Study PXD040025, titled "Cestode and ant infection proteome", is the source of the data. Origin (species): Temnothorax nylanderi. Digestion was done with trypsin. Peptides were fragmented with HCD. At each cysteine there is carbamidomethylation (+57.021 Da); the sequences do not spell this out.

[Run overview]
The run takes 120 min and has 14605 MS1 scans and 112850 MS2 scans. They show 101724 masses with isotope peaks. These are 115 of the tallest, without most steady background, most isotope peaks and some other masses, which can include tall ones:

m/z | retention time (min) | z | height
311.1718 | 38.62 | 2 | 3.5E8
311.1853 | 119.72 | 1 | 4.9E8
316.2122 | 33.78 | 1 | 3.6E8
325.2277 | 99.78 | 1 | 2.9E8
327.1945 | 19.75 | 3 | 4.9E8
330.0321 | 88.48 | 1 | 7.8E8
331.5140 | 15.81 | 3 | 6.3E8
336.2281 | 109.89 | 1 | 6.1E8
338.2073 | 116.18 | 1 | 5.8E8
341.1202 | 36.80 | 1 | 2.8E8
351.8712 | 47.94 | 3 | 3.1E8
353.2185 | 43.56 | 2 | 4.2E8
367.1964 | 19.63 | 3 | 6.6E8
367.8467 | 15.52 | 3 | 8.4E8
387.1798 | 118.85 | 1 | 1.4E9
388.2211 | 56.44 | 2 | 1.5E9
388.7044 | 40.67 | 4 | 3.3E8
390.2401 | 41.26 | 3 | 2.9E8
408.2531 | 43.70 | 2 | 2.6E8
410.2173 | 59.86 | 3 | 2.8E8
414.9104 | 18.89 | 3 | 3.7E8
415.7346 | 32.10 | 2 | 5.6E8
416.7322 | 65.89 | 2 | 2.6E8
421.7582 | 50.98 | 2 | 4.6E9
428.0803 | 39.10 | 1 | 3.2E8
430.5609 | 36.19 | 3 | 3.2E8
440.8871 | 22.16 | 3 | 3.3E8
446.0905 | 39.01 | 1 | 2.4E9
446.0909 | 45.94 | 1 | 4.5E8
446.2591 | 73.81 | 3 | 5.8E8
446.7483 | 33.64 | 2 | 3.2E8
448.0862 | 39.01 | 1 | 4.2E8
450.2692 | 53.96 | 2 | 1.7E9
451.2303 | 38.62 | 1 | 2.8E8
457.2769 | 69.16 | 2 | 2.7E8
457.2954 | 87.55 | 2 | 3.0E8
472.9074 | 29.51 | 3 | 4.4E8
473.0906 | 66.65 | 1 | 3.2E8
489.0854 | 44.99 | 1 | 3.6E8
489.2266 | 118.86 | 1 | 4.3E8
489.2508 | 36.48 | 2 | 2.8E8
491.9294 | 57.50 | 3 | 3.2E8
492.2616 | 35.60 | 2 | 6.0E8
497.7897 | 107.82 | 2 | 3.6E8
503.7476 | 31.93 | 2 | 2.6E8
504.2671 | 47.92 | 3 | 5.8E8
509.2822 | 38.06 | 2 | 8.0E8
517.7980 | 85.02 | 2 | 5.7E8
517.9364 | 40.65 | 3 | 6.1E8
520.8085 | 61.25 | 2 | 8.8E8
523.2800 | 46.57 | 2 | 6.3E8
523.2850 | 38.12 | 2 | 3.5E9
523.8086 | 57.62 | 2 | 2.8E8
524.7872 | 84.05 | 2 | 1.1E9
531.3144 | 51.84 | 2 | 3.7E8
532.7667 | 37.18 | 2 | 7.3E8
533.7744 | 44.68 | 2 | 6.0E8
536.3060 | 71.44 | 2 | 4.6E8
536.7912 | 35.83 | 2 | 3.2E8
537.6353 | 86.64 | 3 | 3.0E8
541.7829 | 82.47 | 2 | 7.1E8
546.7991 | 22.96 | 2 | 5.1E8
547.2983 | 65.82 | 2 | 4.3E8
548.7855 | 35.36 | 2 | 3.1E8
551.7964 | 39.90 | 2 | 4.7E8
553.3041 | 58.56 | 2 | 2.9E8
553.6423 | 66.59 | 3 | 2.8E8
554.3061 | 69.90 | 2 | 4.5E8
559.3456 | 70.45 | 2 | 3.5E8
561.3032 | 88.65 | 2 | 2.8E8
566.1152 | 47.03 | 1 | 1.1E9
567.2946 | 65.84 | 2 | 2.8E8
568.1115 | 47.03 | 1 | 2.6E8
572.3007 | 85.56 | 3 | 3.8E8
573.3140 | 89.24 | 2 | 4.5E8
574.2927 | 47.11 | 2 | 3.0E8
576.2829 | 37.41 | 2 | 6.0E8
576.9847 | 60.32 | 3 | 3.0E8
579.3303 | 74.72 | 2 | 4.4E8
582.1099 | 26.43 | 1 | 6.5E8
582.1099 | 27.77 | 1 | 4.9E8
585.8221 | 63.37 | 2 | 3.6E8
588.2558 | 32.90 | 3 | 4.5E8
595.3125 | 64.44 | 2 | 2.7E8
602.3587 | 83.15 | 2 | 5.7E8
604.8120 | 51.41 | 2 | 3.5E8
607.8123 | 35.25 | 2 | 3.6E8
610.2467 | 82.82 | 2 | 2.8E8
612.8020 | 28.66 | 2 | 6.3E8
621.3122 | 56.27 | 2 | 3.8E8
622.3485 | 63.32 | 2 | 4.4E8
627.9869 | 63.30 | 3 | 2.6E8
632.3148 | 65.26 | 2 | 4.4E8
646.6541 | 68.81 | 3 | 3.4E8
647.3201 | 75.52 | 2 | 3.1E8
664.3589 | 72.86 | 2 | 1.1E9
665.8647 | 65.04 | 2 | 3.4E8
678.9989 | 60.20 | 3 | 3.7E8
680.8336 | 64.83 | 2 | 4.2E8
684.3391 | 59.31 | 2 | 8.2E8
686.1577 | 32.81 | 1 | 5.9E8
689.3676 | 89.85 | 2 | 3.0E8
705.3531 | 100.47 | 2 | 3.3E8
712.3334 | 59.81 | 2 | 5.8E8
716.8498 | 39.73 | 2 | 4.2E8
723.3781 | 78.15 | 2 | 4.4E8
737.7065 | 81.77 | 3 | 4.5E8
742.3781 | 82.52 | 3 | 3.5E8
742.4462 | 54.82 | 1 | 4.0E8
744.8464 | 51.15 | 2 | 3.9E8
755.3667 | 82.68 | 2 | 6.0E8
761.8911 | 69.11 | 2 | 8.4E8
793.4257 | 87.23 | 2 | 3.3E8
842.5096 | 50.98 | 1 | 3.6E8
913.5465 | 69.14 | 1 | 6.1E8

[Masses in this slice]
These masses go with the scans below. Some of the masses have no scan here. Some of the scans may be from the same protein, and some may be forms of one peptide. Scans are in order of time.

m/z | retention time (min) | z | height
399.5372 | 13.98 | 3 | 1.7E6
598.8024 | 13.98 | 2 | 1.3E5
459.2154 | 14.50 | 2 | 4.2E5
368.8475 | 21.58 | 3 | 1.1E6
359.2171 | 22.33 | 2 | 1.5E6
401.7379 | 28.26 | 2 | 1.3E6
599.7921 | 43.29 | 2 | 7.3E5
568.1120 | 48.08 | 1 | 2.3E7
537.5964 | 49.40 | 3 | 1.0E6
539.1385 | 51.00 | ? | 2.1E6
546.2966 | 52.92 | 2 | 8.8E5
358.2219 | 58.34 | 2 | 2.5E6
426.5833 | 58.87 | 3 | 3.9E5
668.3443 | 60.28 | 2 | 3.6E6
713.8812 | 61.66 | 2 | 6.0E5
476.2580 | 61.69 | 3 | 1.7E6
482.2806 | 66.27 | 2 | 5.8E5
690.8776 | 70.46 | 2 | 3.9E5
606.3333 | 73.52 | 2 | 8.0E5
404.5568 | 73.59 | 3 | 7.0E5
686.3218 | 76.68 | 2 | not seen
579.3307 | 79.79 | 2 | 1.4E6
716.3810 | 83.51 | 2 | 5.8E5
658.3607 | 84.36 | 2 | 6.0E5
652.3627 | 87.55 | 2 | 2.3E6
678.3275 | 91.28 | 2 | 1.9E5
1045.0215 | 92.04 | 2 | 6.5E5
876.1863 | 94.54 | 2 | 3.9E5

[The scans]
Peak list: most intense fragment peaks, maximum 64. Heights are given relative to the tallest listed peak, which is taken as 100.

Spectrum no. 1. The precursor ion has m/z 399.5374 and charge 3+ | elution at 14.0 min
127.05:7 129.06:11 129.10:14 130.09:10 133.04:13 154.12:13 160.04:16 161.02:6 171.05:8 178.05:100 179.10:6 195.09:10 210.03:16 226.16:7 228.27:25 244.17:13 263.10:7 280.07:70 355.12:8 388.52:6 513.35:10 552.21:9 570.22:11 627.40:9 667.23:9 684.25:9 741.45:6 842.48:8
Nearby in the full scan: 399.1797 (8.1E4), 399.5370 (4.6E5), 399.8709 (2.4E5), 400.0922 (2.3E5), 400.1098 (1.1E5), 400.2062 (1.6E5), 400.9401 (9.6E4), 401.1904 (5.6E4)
Rank 1: CGHTNNIRPK (0.99)
Annotation: y1-H2O at 129.10, y1-NH3 at 130.09, a1 at 133.04, y2 at 244.17, b3 at 355.12, y4 at 513.35, y5 at 627.40, b6-NH3 at 667.23, b6 at 684.25, y7 at 842.48

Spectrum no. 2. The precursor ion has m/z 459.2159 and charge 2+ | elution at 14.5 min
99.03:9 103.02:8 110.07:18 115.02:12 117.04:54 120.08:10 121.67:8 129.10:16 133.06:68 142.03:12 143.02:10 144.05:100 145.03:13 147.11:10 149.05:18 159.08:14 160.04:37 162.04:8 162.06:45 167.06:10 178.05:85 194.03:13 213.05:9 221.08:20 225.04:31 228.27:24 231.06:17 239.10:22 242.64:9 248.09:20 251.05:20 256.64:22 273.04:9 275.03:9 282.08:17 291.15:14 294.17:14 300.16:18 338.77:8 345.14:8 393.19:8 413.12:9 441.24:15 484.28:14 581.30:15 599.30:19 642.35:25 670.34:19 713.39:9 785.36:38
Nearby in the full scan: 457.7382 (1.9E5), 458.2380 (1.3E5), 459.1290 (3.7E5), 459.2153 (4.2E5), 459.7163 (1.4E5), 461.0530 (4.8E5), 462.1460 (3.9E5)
Rank 1: RHFASADN (0.99)
Annotation: immonium H at 110.07, immonium F at 120.08, y1 at 133.06, y2-NH3 at 231.06, y2 at 248.09, b4 2+ at 256.64, b5-H2O 2+ at 291.15, b2 at 294.17, b5 2+ at 300.16, internal-ASAD at 345.14, b7 2+ at 393.19, b3 at 441.24, b5-H2O at 581.30, b5 at 599.30, a6 at 642.35, b6 at 670.34, b7 at 785.36

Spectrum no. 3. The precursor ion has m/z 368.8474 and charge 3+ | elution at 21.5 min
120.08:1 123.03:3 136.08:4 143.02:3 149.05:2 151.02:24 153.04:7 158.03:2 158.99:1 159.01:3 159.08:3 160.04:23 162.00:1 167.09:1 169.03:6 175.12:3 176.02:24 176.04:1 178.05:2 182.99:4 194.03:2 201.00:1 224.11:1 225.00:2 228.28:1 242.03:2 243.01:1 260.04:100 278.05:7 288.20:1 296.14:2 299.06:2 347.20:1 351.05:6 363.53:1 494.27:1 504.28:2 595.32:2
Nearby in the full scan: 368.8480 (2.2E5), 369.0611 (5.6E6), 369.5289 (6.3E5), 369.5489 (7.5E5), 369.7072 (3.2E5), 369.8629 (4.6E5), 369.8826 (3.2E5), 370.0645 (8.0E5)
Rank 1: DAQGHTFATR as its M+1 isotope (0.75); or none of these (0.25)
Annotation: immonium F at 120.08, a2 at 159.08, y1 at 175.12, y3 at 347.20, y4 at 494.27, y5 at 595.32

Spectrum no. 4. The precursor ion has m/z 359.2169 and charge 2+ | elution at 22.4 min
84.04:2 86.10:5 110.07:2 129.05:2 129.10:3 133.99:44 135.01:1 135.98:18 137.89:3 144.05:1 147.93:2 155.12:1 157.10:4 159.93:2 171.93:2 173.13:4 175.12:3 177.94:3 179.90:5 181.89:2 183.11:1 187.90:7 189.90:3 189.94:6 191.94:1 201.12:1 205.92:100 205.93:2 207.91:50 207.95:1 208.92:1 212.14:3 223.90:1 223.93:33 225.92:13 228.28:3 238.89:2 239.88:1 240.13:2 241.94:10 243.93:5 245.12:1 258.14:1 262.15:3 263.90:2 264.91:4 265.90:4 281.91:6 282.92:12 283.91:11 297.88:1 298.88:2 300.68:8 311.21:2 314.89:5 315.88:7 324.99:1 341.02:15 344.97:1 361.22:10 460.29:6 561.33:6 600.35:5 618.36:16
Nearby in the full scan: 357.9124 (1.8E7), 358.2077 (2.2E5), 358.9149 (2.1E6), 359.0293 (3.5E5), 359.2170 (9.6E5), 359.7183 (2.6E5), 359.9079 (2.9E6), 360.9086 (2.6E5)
Rank 1: VGTVVSR (0.90)
Annotation: a2 at 129.10, b2 at 157.10, y1 at 175.12, b3-H2O at 240.13, y2-NH3 at 245.12, b3 at 258.14, y2 at 262.15, y6-H2O 2+ at 300.68, y3 at 361.22, y4 at 460.29, y5 at 561.33, y6-H2O at 600.35, y6 at 618.36

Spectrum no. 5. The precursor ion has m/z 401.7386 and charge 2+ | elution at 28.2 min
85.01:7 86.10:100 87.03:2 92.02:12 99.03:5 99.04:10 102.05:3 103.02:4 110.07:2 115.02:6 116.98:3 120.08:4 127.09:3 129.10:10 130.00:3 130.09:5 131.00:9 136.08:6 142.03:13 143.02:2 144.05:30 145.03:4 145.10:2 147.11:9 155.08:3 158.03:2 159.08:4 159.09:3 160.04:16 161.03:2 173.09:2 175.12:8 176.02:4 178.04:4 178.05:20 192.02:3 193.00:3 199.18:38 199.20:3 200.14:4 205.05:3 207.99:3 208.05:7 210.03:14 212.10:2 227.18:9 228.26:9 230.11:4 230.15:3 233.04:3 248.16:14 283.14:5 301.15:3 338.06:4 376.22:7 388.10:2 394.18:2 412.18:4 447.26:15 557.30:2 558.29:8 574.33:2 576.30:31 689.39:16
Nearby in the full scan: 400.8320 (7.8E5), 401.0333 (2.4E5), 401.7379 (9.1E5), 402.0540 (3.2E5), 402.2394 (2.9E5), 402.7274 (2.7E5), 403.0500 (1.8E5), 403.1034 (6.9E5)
Rank 1: LLEAGATK (0.95)
Annotation: immonium L/I at 86.10, immonium E at 102.05, y1-H2O at 129.10, y1-NH3 at 130.09, internal-AT-CO at 145.10, y1 at 147.11, internal-AT-H2O at 155.08, internal-AT at 173.09, a2 at 199.18, internal-GAT-H2O at 212.10, b2 at 227.18, internal-GAT at 230.11, y2-H2O at 230.15, y2 at 248.16, internal-AGAT at 301.15, y4 at 376.22, y5 at 447.26, y6-H2O at 558.29, y6 at 576.30, y7 at 689.39

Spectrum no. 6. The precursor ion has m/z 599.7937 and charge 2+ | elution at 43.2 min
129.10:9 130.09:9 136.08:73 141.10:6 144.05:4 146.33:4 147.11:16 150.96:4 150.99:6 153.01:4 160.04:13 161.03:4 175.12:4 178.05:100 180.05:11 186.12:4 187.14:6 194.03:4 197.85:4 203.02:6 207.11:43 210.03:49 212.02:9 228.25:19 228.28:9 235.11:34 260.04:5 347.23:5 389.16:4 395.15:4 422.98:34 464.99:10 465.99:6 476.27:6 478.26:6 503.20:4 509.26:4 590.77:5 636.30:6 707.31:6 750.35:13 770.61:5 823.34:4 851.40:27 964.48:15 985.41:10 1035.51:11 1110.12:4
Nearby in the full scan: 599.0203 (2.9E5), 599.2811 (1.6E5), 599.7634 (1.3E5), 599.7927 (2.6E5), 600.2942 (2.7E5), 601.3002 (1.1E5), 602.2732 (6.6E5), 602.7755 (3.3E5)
Rank 1: YALTNCEVTK (0.99)
Annotation: y1-H2O at 129.10, y1-NH3 at 130.09, immonium Y at 136.08, y1 at 147.11, a2 at 207.11, b2 at 235.11, y3 at 347.23, y4 at 476.27, internal-NCEV at 503.20, y9-H2O 2+ at 509.26, y5 at 636.30, y6 at 750.35, y7 at 851.40, y8 at 964.48, y9 at 1035.51

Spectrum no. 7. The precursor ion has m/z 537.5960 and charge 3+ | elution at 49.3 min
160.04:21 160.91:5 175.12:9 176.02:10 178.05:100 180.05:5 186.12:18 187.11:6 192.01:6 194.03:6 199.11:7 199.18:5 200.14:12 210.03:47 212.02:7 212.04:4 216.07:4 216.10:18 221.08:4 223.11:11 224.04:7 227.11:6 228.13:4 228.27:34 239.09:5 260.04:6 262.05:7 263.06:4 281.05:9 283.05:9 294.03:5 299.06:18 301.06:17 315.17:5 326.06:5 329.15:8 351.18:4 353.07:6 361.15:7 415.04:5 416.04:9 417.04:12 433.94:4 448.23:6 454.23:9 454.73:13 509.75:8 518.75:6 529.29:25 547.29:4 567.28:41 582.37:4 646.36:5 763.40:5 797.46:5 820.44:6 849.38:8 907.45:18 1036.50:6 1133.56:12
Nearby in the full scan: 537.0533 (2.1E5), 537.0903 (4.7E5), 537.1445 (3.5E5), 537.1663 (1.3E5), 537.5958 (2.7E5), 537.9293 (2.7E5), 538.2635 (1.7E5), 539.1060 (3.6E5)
Rank 1: YSQVPESGPHPWAR (0.99)
Annotation: y1 at 175.12, a2 at 223.11, b3-H2O at 361.15, y8 2+ at 454.23, y9-H2O 2+ at 509.75, y9 2+ at 518.75, y4 at 529.29, y10 2+ at 567.28, y6 at 763.40, y7 at 820.44, y8 at 907.45, y9 at 1036.50, y10 at 1133.56

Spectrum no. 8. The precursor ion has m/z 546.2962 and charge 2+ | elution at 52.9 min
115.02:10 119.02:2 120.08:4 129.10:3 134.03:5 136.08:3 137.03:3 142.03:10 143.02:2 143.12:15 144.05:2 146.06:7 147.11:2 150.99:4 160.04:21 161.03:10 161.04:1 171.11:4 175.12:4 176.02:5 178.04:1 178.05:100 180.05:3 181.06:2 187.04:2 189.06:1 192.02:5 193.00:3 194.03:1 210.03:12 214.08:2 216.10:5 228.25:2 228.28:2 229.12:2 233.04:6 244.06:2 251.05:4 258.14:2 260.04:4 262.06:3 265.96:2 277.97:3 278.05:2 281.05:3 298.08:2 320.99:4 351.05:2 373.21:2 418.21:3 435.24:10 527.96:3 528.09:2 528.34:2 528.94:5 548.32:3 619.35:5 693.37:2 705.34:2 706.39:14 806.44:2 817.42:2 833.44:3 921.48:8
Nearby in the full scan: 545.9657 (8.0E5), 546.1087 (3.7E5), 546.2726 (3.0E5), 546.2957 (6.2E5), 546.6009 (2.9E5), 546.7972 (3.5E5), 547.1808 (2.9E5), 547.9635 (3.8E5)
Rank 1: GISQSALPYR (0.99)
Annotation: immonium Y at 136.08, a2 at 143.12, b2 at 171.11, y1 at 175.12, b3 at 258.14, y3-NH3 at 418.21, y3 at 435.24, y4 at 548.32, y5 at 619.35, y6 at 706.39, y7-NH3 at 817.42, y8 at 921.48

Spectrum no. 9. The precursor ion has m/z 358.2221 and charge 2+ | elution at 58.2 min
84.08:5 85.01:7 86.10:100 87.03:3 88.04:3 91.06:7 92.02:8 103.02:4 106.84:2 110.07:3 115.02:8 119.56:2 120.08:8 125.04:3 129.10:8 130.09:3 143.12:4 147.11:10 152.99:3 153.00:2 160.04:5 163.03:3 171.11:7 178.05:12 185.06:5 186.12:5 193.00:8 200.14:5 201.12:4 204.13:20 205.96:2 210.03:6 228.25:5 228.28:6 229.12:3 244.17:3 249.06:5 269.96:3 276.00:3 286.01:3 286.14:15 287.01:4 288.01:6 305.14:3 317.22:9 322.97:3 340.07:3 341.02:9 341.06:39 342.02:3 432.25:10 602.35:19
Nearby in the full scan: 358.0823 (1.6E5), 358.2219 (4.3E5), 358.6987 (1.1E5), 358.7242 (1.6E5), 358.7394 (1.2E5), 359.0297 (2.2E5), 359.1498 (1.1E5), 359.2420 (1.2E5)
Rank 1: LGIDIGK (0.98)
Annotation: immonium K-NH3 at 84.08, immonium L/I at 86.10, immonium D at 88.04, y1-H2O at 129.10, y1-NH3 at 130.09, a2 at 143.12, y1 at 147.11, b2 at 171.11, y2-H2O at 186.12, y2 at 204.13, internal-GID at 286.14, y3 at 317.22, y4 at 432.25, y6 at 602.35

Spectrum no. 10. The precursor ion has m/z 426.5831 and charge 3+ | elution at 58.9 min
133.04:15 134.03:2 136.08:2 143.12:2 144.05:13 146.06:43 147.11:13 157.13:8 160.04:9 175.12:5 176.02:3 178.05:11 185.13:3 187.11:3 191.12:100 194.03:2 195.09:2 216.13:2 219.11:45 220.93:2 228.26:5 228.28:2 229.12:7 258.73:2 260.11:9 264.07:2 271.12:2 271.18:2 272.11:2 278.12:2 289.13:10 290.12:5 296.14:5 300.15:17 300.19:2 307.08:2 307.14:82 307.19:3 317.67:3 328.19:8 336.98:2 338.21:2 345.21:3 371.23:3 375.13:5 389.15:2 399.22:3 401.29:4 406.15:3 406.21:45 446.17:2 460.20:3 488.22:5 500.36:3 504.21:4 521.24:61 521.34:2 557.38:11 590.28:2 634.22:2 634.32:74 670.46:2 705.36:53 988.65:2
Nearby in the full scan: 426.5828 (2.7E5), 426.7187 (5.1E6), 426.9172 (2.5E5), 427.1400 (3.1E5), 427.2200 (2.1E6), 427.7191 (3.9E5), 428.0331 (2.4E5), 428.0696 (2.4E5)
Rank 1: GHTPSQIGVILR (0.90)
Annotation: y1 at 175.12, b2 at 195.09, y2-NH3 at 271.18, b3 at 296.14, y3 at 401.29, y4 at 500.36, y5 at 557.38, b6-H2O at 590.28, y6 at 670.46

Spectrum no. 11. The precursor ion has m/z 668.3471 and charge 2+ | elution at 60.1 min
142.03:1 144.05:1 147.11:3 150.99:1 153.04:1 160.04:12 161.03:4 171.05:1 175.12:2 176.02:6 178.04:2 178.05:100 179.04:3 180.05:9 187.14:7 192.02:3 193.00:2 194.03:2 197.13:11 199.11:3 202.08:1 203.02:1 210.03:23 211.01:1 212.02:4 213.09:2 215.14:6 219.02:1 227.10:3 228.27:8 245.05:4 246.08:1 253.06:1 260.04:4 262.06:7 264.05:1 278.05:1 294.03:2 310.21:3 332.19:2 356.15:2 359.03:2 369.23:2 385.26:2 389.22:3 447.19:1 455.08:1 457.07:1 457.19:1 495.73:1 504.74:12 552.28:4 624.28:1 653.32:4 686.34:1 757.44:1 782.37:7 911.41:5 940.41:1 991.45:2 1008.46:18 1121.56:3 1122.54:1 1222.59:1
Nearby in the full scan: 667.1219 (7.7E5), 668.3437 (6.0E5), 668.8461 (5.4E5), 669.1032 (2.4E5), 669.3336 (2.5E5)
Rank 1: ITLPEETYGNAK (0.99)
Annotation: y1 at 147.11, a2 at 187.14, b2-H2O at 197.13, b2 at 215.14, b3-H2O at 310.21, y3 at 332.19, internal-PEE at 356.15, y4 at 389.22, internal-PEET at 457.19, y9-H2O 2+ at 495.73, y9 2+ at 504.74, y5 at 552.28, y6 at 653.32, y7 at 782.37, y8 at 911.41, y9-NH3 at 991.45, y9 at 1008.46, y10 at 1121.56, y11 at 1222.59

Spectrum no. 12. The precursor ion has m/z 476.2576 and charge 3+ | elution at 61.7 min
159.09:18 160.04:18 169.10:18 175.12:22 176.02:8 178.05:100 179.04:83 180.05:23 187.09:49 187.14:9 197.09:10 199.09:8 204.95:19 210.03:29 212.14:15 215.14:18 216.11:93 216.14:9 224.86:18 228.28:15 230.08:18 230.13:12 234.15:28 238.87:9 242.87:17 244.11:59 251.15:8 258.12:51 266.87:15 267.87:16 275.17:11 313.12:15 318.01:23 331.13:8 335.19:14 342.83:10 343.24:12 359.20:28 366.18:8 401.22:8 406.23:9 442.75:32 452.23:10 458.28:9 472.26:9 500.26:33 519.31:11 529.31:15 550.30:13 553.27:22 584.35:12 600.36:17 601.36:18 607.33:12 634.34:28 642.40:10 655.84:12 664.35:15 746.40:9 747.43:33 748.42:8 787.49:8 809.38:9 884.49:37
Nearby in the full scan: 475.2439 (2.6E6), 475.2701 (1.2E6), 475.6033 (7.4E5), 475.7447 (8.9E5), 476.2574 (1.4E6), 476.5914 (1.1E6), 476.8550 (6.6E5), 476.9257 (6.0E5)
Rank 1: VNDTIHLDIATSK (0.99)
Annotation: y3-H2O 2+ at 159.09, b2-NH3 at 197.09, y2-H2O at 216.14, y2 at 234.15, y5-H2O 2+ at 251.15, internal-NDT-H2O at 313.12, internal-NDT at 331.13, y3 at 335.19, internal-HLD at 366.18, y4 at 406.23, y8 2+ at 442.75, y5 at 519.31, y11 2+ at 607.33, y6 at 634.34, y12-NH3 2+ at 655.84, y12 2+ at 664.35, y7 at 747.43, y8 at 884.49

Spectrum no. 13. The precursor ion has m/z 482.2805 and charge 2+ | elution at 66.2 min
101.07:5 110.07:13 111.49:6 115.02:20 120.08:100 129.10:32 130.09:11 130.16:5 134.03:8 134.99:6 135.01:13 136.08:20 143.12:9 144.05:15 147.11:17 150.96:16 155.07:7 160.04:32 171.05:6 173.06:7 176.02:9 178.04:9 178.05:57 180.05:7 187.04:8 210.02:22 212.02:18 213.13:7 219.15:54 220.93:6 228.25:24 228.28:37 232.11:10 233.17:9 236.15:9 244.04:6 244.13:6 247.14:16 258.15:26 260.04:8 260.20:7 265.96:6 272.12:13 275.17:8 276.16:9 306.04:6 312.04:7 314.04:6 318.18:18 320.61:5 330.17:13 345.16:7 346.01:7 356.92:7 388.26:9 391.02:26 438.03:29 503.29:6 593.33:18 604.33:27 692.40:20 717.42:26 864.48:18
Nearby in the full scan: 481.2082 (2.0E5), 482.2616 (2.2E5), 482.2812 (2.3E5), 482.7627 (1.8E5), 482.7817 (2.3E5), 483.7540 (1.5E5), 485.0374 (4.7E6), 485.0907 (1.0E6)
Rank 1: VFITDLQK (0.99)
Annotation: immonium Q at 101.07, immonium F at 120.08, y1-H2O at 129.10, y1-NH3 at 130.09, y1 at 147.11, a2 at 219.15, b2 at 247.14, y2-NH3 at 258.15, y2 at 275.17, internal-ITD at 330.17, y3 at 388.26, y4 at 503.29, y5 at 604.33, y6 at 717.42, y7 at 864.48

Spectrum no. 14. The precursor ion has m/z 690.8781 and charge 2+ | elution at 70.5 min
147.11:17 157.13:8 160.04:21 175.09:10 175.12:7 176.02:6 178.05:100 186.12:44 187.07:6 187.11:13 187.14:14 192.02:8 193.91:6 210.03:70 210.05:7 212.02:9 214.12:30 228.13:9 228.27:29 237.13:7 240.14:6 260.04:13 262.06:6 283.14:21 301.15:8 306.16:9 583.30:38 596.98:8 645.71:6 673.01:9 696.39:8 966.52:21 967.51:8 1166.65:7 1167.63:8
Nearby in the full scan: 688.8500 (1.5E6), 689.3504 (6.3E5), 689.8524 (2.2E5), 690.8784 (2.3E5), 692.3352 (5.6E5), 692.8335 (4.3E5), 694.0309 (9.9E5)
Rank 1: NVSLGNVIPAHMK as its M+1 isotope (0.99)
Annotation: y1 at 147.11, a2 at 186.12, b2 at 214.12, b3-H2O at 283.14, b3 at 301.15, internal-PAH at 306.16, y5 at 583.30, y6 at 696.39, y9 at 966.52, y11 at 1166.65

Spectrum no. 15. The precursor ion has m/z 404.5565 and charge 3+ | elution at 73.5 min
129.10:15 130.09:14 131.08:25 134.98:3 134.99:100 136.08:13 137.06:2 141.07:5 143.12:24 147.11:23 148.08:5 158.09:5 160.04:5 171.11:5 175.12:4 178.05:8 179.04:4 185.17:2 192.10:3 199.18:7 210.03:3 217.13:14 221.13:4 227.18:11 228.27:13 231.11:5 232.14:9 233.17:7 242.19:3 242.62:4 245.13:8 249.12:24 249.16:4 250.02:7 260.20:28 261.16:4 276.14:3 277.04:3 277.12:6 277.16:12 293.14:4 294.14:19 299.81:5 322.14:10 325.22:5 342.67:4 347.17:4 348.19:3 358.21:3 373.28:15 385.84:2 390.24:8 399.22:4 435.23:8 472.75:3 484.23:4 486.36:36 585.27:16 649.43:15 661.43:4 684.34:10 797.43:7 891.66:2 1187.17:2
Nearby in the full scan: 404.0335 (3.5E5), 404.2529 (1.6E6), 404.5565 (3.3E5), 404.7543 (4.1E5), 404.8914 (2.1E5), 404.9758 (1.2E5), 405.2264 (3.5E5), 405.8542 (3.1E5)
Rank 1: GIPFLVTHDGR (0.99)
Annotation: a2 at 143.12, y1-NH3 at 158.09, b2 at 171.11, y1 at 175.12, y2 at 232.14, y4 2+ at 242.62, y5 2+ at 293.14, y6 2+ at 342.67, y3 at 347.17, y7 2+ at 399.22, y8 2+ at 472.75, y4 at 484.23, y5 at 585.27, y6 at 684.34, y7 at 797.43

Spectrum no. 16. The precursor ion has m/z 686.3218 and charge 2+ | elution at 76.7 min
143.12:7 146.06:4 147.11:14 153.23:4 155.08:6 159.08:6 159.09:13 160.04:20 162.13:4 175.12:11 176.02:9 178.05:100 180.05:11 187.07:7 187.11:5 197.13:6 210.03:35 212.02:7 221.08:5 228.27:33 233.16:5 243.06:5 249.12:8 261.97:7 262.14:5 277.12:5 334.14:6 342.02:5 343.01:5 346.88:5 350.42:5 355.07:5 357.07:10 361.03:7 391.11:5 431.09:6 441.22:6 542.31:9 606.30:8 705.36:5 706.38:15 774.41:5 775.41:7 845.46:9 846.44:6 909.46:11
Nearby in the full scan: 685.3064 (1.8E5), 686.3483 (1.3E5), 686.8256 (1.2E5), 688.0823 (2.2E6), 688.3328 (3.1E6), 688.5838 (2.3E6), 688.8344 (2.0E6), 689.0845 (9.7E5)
Rank 1: GEFEGFVAM[Oxidation]VNR (0.90)
Annotation: a2 at 159.08, y1 at 175.12, b2 at 187.07, b3 at 334.14, y5-CH4SO at 542.31, y5 at 606.30, y6 at 705.36, y8-CH4SO at 845.46, y8 at 909.46

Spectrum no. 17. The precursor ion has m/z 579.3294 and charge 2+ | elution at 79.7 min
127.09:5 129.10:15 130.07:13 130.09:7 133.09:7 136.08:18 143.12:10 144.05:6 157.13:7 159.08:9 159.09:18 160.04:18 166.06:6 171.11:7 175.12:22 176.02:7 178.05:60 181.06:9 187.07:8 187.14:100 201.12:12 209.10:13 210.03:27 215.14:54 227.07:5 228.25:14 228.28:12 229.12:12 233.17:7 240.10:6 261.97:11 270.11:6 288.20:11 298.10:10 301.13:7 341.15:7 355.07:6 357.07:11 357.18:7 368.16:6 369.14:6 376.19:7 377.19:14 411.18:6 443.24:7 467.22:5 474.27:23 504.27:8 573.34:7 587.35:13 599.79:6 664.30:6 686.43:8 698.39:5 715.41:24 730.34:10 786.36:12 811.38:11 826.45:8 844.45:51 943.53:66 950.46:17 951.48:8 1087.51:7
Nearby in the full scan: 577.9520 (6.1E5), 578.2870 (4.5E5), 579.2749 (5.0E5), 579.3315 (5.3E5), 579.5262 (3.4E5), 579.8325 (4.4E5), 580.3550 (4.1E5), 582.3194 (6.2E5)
Rank 1: TLVEQLGELR (0.99)
Annotation: internal-LG-CO at 143.12, internal-GE-CO at 159.08, internal-LG at 171.11, y1 at 175.12, internal-GE at 187.07, a2 at 187.14, internal-VE-CO at 201.12, b2 at 215.14, internal-VE at 229.12, y2 at 288.20, internal-VEQ at 357.18, y4 at 474.27, y5 at 587.35, y6-NH3 at 698.39, y6 at 715.41, y7 at 844.45, y8 at 943.53

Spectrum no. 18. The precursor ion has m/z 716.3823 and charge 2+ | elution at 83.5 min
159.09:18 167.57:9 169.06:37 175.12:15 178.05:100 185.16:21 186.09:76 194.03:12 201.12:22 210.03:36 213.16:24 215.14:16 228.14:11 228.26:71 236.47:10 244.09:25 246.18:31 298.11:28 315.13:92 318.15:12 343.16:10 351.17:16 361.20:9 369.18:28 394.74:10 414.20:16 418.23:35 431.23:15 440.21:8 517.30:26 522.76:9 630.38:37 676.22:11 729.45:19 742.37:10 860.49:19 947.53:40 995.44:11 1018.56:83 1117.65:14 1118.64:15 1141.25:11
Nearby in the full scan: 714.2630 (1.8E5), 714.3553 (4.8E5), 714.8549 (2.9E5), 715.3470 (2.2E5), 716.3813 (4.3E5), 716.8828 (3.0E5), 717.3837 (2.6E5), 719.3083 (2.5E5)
Rank 1: ANEVASMVLVGDVK (0.99)
Annotation: b2-NH3 at 169.06, internal-VL-CO at 185.16, b2 at 186.09, internal-VL at 213.16, internal-NE at 244.09, y2 at 246.18, b3-NH3 at 298.11, b3 at 315.13, internal-NEV at 343.16, b4 at 414.20, y4 at 418.23, internal-SMVL at 431.23, y5 at 517.30, y6 at 630.38, y7 at 729.45, y8 at 860.49, y9 at 947.53, y10 at 1018.56, y11 at 1117.65

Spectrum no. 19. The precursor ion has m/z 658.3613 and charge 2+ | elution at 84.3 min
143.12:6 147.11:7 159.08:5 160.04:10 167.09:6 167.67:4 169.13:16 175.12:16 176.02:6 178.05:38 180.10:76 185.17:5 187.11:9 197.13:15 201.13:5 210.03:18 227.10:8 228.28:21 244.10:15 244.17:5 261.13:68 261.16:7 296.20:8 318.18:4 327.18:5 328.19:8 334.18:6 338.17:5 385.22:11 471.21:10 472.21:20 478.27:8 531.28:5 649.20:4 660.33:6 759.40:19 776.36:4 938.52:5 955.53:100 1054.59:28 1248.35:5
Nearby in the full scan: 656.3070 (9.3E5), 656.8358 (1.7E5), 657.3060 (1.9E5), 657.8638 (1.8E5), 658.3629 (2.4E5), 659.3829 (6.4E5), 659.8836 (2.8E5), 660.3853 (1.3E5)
Rank 1: LM[Oxidation]VPVVENLER as its M+1 isotope (0.99)
Annotation: y1 at 175.12, b2-CH4SO at 197.13, b2 at 261.13, b3-CH4SO at 296.20, internal-VVE at 328.19, y8 2+ at 478.27, y4 at 531.28, y5 at 660.33, y6 at 759.40, y8 at 955.53, y9 at 1054.59

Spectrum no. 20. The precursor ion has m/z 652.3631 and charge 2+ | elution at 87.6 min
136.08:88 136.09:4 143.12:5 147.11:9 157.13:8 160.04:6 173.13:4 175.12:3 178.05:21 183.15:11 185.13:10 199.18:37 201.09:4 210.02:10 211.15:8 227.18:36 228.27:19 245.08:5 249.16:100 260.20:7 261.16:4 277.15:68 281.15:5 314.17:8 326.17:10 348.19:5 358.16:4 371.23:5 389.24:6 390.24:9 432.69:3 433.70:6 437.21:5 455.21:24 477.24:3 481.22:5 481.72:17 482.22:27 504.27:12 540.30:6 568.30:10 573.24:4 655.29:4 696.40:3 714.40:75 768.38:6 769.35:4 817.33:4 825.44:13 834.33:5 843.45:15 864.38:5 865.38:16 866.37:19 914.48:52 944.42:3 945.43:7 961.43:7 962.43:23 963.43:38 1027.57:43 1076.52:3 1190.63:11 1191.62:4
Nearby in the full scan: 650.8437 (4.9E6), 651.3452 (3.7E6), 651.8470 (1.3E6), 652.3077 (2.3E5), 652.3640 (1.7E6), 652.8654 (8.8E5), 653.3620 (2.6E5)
Rank 1: IYLAEPIDELK (0.99)
Annotation: immonium Y at 136.08, y1 at 147.11, internal-LA-CO at 157.13, internal-PI-CO at 183.15, internal-LA at 185.13, internal-AE at 201.09, internal-PI at 211.15, internal-DE at 245.08, a2 at 249.16, y2 at 260.20, b2 at 277.15, internal-LAE at 314.17, internal-PID at 326.17, internal-YLA at 348.19, internal-IDE at 358.16, y3-H2O at 371.23, y3 at 389.24, b3 at 390.24, internal-EPID at 455.21, internal-YLAE at 477.24, y4 at 504.27, internal-PIDEL at 568.30, y6-H2O at 696.40, y6 at 714.40, y7-H2O at 825.44, y7 at 843.45, y8 at 914.48, y9 at 1027.57, y10 at 1190.63

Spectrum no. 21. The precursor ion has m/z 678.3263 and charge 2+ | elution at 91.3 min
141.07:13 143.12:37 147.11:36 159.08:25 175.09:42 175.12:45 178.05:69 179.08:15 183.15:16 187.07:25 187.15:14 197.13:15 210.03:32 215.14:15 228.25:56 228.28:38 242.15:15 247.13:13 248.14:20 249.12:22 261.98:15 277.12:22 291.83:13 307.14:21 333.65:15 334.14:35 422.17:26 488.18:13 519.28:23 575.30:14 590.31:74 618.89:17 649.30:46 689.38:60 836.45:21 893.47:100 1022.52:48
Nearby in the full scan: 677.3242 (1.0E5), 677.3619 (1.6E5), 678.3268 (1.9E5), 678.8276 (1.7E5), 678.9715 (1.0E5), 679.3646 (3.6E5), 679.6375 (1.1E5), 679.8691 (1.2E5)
Relative to scan 16, this peptide measures about 15.99 Da lighter. Shared peaks include scan 16's b2, b3 and y1. Shifted by that mass: scan 16's y5 to 590.31, y6 to 689.38, y8 to 893.47.
Rank 1: GEFEGFVAMVNR (0.99)
Annotation: a2 at 159.08, y1 at 175.12, b2 at 187.07, internal-EF-CO at 249.12, internal-EF at 277.12, b3 at 334.14, y4 at 519.28, y5 at 590.31, y6 at 689.38, y7 at 836.45, y8 at 893.47, y9 at 1022.52

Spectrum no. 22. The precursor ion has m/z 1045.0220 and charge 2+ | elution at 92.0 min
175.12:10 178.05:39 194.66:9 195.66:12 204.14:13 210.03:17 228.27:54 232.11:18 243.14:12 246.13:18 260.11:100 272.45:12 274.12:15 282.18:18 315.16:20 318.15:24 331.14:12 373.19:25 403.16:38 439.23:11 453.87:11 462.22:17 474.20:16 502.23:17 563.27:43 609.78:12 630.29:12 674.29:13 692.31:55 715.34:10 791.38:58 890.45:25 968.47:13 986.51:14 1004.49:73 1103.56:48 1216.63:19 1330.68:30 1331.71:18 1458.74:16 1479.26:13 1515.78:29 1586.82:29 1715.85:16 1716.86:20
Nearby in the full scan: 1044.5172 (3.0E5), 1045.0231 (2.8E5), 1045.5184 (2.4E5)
Rank 1: VCLEAGQNLVNVVETEEGK as its M+1 isotope (0.99)
Annotation: y2 at 204.14, a2 at 232.11, internal-CL-CO at 246.13, b2 at 260.11, internal-CL at 274.12, y3-H2O at 315.16, b3 at 373.19, internal-CLE at 403.16, y4 at 462.22, internal-CLEA at 474.20, b4 at 502.23, y5 at 563.27, b6 at 630.29, y6-H2O at 674.29, y6 at 692.31, y7 at 791.38, y8 at 890.45, y9 at 1004.49, y10 at 1103.56, y11 at 1216.63, y12 at 1330.68, y13 at 1458.74, y14 at 1515.78, y15 at 1586.82, y16 at 1715.85, y16 isotope at 1716.86

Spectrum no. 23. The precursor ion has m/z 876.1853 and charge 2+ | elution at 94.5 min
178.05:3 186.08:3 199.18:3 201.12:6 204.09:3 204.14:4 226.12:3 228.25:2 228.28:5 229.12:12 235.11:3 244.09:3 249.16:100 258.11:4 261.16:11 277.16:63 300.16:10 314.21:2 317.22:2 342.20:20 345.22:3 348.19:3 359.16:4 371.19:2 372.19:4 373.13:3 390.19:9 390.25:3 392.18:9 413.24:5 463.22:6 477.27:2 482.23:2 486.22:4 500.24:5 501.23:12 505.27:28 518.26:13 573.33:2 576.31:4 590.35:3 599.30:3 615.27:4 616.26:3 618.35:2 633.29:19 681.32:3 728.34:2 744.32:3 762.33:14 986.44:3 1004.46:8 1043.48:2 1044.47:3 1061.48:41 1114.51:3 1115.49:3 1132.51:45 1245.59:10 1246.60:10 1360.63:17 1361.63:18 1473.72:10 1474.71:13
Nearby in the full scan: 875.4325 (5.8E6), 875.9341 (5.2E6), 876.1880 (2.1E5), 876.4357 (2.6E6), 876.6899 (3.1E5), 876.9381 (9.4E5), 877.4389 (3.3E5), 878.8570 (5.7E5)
Rank 1: unknown

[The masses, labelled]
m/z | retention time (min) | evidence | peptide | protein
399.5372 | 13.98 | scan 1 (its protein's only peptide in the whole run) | CGHTNNIRPK | Ubiquitin-ribosomal protein eL40 fusion protein (A0A6J1PMP1) (rests on one peptide)
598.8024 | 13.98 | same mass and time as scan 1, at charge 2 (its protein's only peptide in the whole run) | CGHTNNIRPK | Ubiquitin-ribosomal protein eL40 fusion protein (A0A6J1PMP1) (rests on one peptide)
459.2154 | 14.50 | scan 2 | RHFASADN | Dipeptidyl peptidase 3 (A0A6J1R2Y4)
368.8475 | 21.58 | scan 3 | DAQGHTFATR as its M+1 isotope (uncertain) | 40S ribosomal protein S4 (A0A6J1QDA6), if the peptide is right
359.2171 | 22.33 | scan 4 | VGTVVSR | 40S ribosomal protein S4 (A0A6J1QDA6)
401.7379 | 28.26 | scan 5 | LLEAGATK | ribose-phosphate diphosphokinase (A0A6J1PVF2)
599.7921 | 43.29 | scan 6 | YALTNCEVTK | 40S ribosomal protein S4 (A0A6J1QDA6)
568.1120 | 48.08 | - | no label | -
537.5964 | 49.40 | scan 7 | YSQVPESGPHPWAR | Dipeptidyl peptidase 3 (A0A6J1R2Y4)
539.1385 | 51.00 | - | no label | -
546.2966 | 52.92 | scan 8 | GISQSALPYR | Small ribosomal subunit protein uS15 (A0A6J1QRR9)
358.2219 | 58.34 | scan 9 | LGIDIGK | ribose-phosphate diphosphokinase (A0A6J1PVF2)
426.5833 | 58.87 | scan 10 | GHTPSQIGVILR | Small ribosomal subunit protein uS15 (A0A6J1QRR9)
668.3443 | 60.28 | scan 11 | ITLPEETYGNAK | Dipeptidyl peptidase 3 (A0A6J1R2Y4)
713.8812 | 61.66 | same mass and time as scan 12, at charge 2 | VNDTIHLDIATSK | 40S ribosomal protein S4 (A0A6J1QDA6)
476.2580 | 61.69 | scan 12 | VNDTIHLDIATSK | 40S ribosomal protein S4 (A0A6J1QDA6)
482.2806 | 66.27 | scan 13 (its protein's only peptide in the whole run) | VFITDLQK | Exportin-2 (A0A6J1PSR7) (rests on one peptide)
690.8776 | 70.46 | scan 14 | NVSLGNVIPAHMK as its M+1 isotope | Dipeptidyl peptidase 3 (A0A6J1R2Y4)
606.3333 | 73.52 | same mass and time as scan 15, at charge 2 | GIPFLVTHDGR | 40S ribosomal protein S4 (A0A6J1QDA6)
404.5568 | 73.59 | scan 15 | GIPFLVTHDGR | 40S ribosomal protein S4 (A0A6J1QDA6)
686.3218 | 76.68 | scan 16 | GEFEGFVAM[Oxidation]VNR | Dipeptidyl peptidase 3 (A0A6J1R2Y4)
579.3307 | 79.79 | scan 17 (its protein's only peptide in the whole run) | TLVEQLGELR | Laminin subunit gamma-1-like (A0A6J1R546) (rests on one peptide)
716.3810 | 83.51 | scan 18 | ANEVASMVLVGDVK | ribose-phosphate diphosphokinase (A0A6J1PVF2)
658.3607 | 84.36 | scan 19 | LM[Oxidation]VPVVENLER as its M+1 isotope | Dipeptidyl peptidase 3 (A0A6J1R2Y4)
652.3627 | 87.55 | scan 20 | IYLAEPIDELK | Dipeptidyl peptidase 3 (A0A6J1R2Y4)
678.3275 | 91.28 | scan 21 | GEFEGFVAMVNR | Dipeptidyl peptidase 3 (A0A6J1R2Y4)
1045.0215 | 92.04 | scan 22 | VCLEAGQNLVNVVETEEGK as its M+1 isotope | Dipeptidyl peptidase 3 (A0A6J1R2Y4)
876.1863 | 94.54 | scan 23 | no label | -

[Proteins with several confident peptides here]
- Scans 2, 7, 11, 14, 16, 19, 20, 21 and 22: 8 peptides of Dipeptidyl peptidase 3 (LOC112464421, A0A6J1R2Y4, Temnothorax curvispinosus). These scans cover residues 144-154, 313-324, 335-345, 407-418, 487-499, 659-677, 722-735 and 803-810 of its 810 residues.
- Scans 4, 6, 12 and 15: 4 peptides of 40S ribosomal protein S4 (LOC112460057, A0A6J1QDA6, Temnothorax curvispinosus). These scans cover residues 54-63, 135-145, 156-168 and 192-198 of its 262 residues. Scan 3 may belong here too.
- Scans 5, 9 and 18: 3 peptides of ribose-phosphate diphosphokinase (LOC112455892, A0A6J1PVF2, Temnothorax curvispinosus). These scans cover residues 78-84, 275-288 and 312-319 of its 394 residues.
- Scans 8 and 10: 2 peptides of Small ribosomal subunit protein uS15 (LOC112462235, A0A6J1QRR9, Temnothorax curvispinosus). These scans cover residues 10-19 and 44-55 of its 151 residues.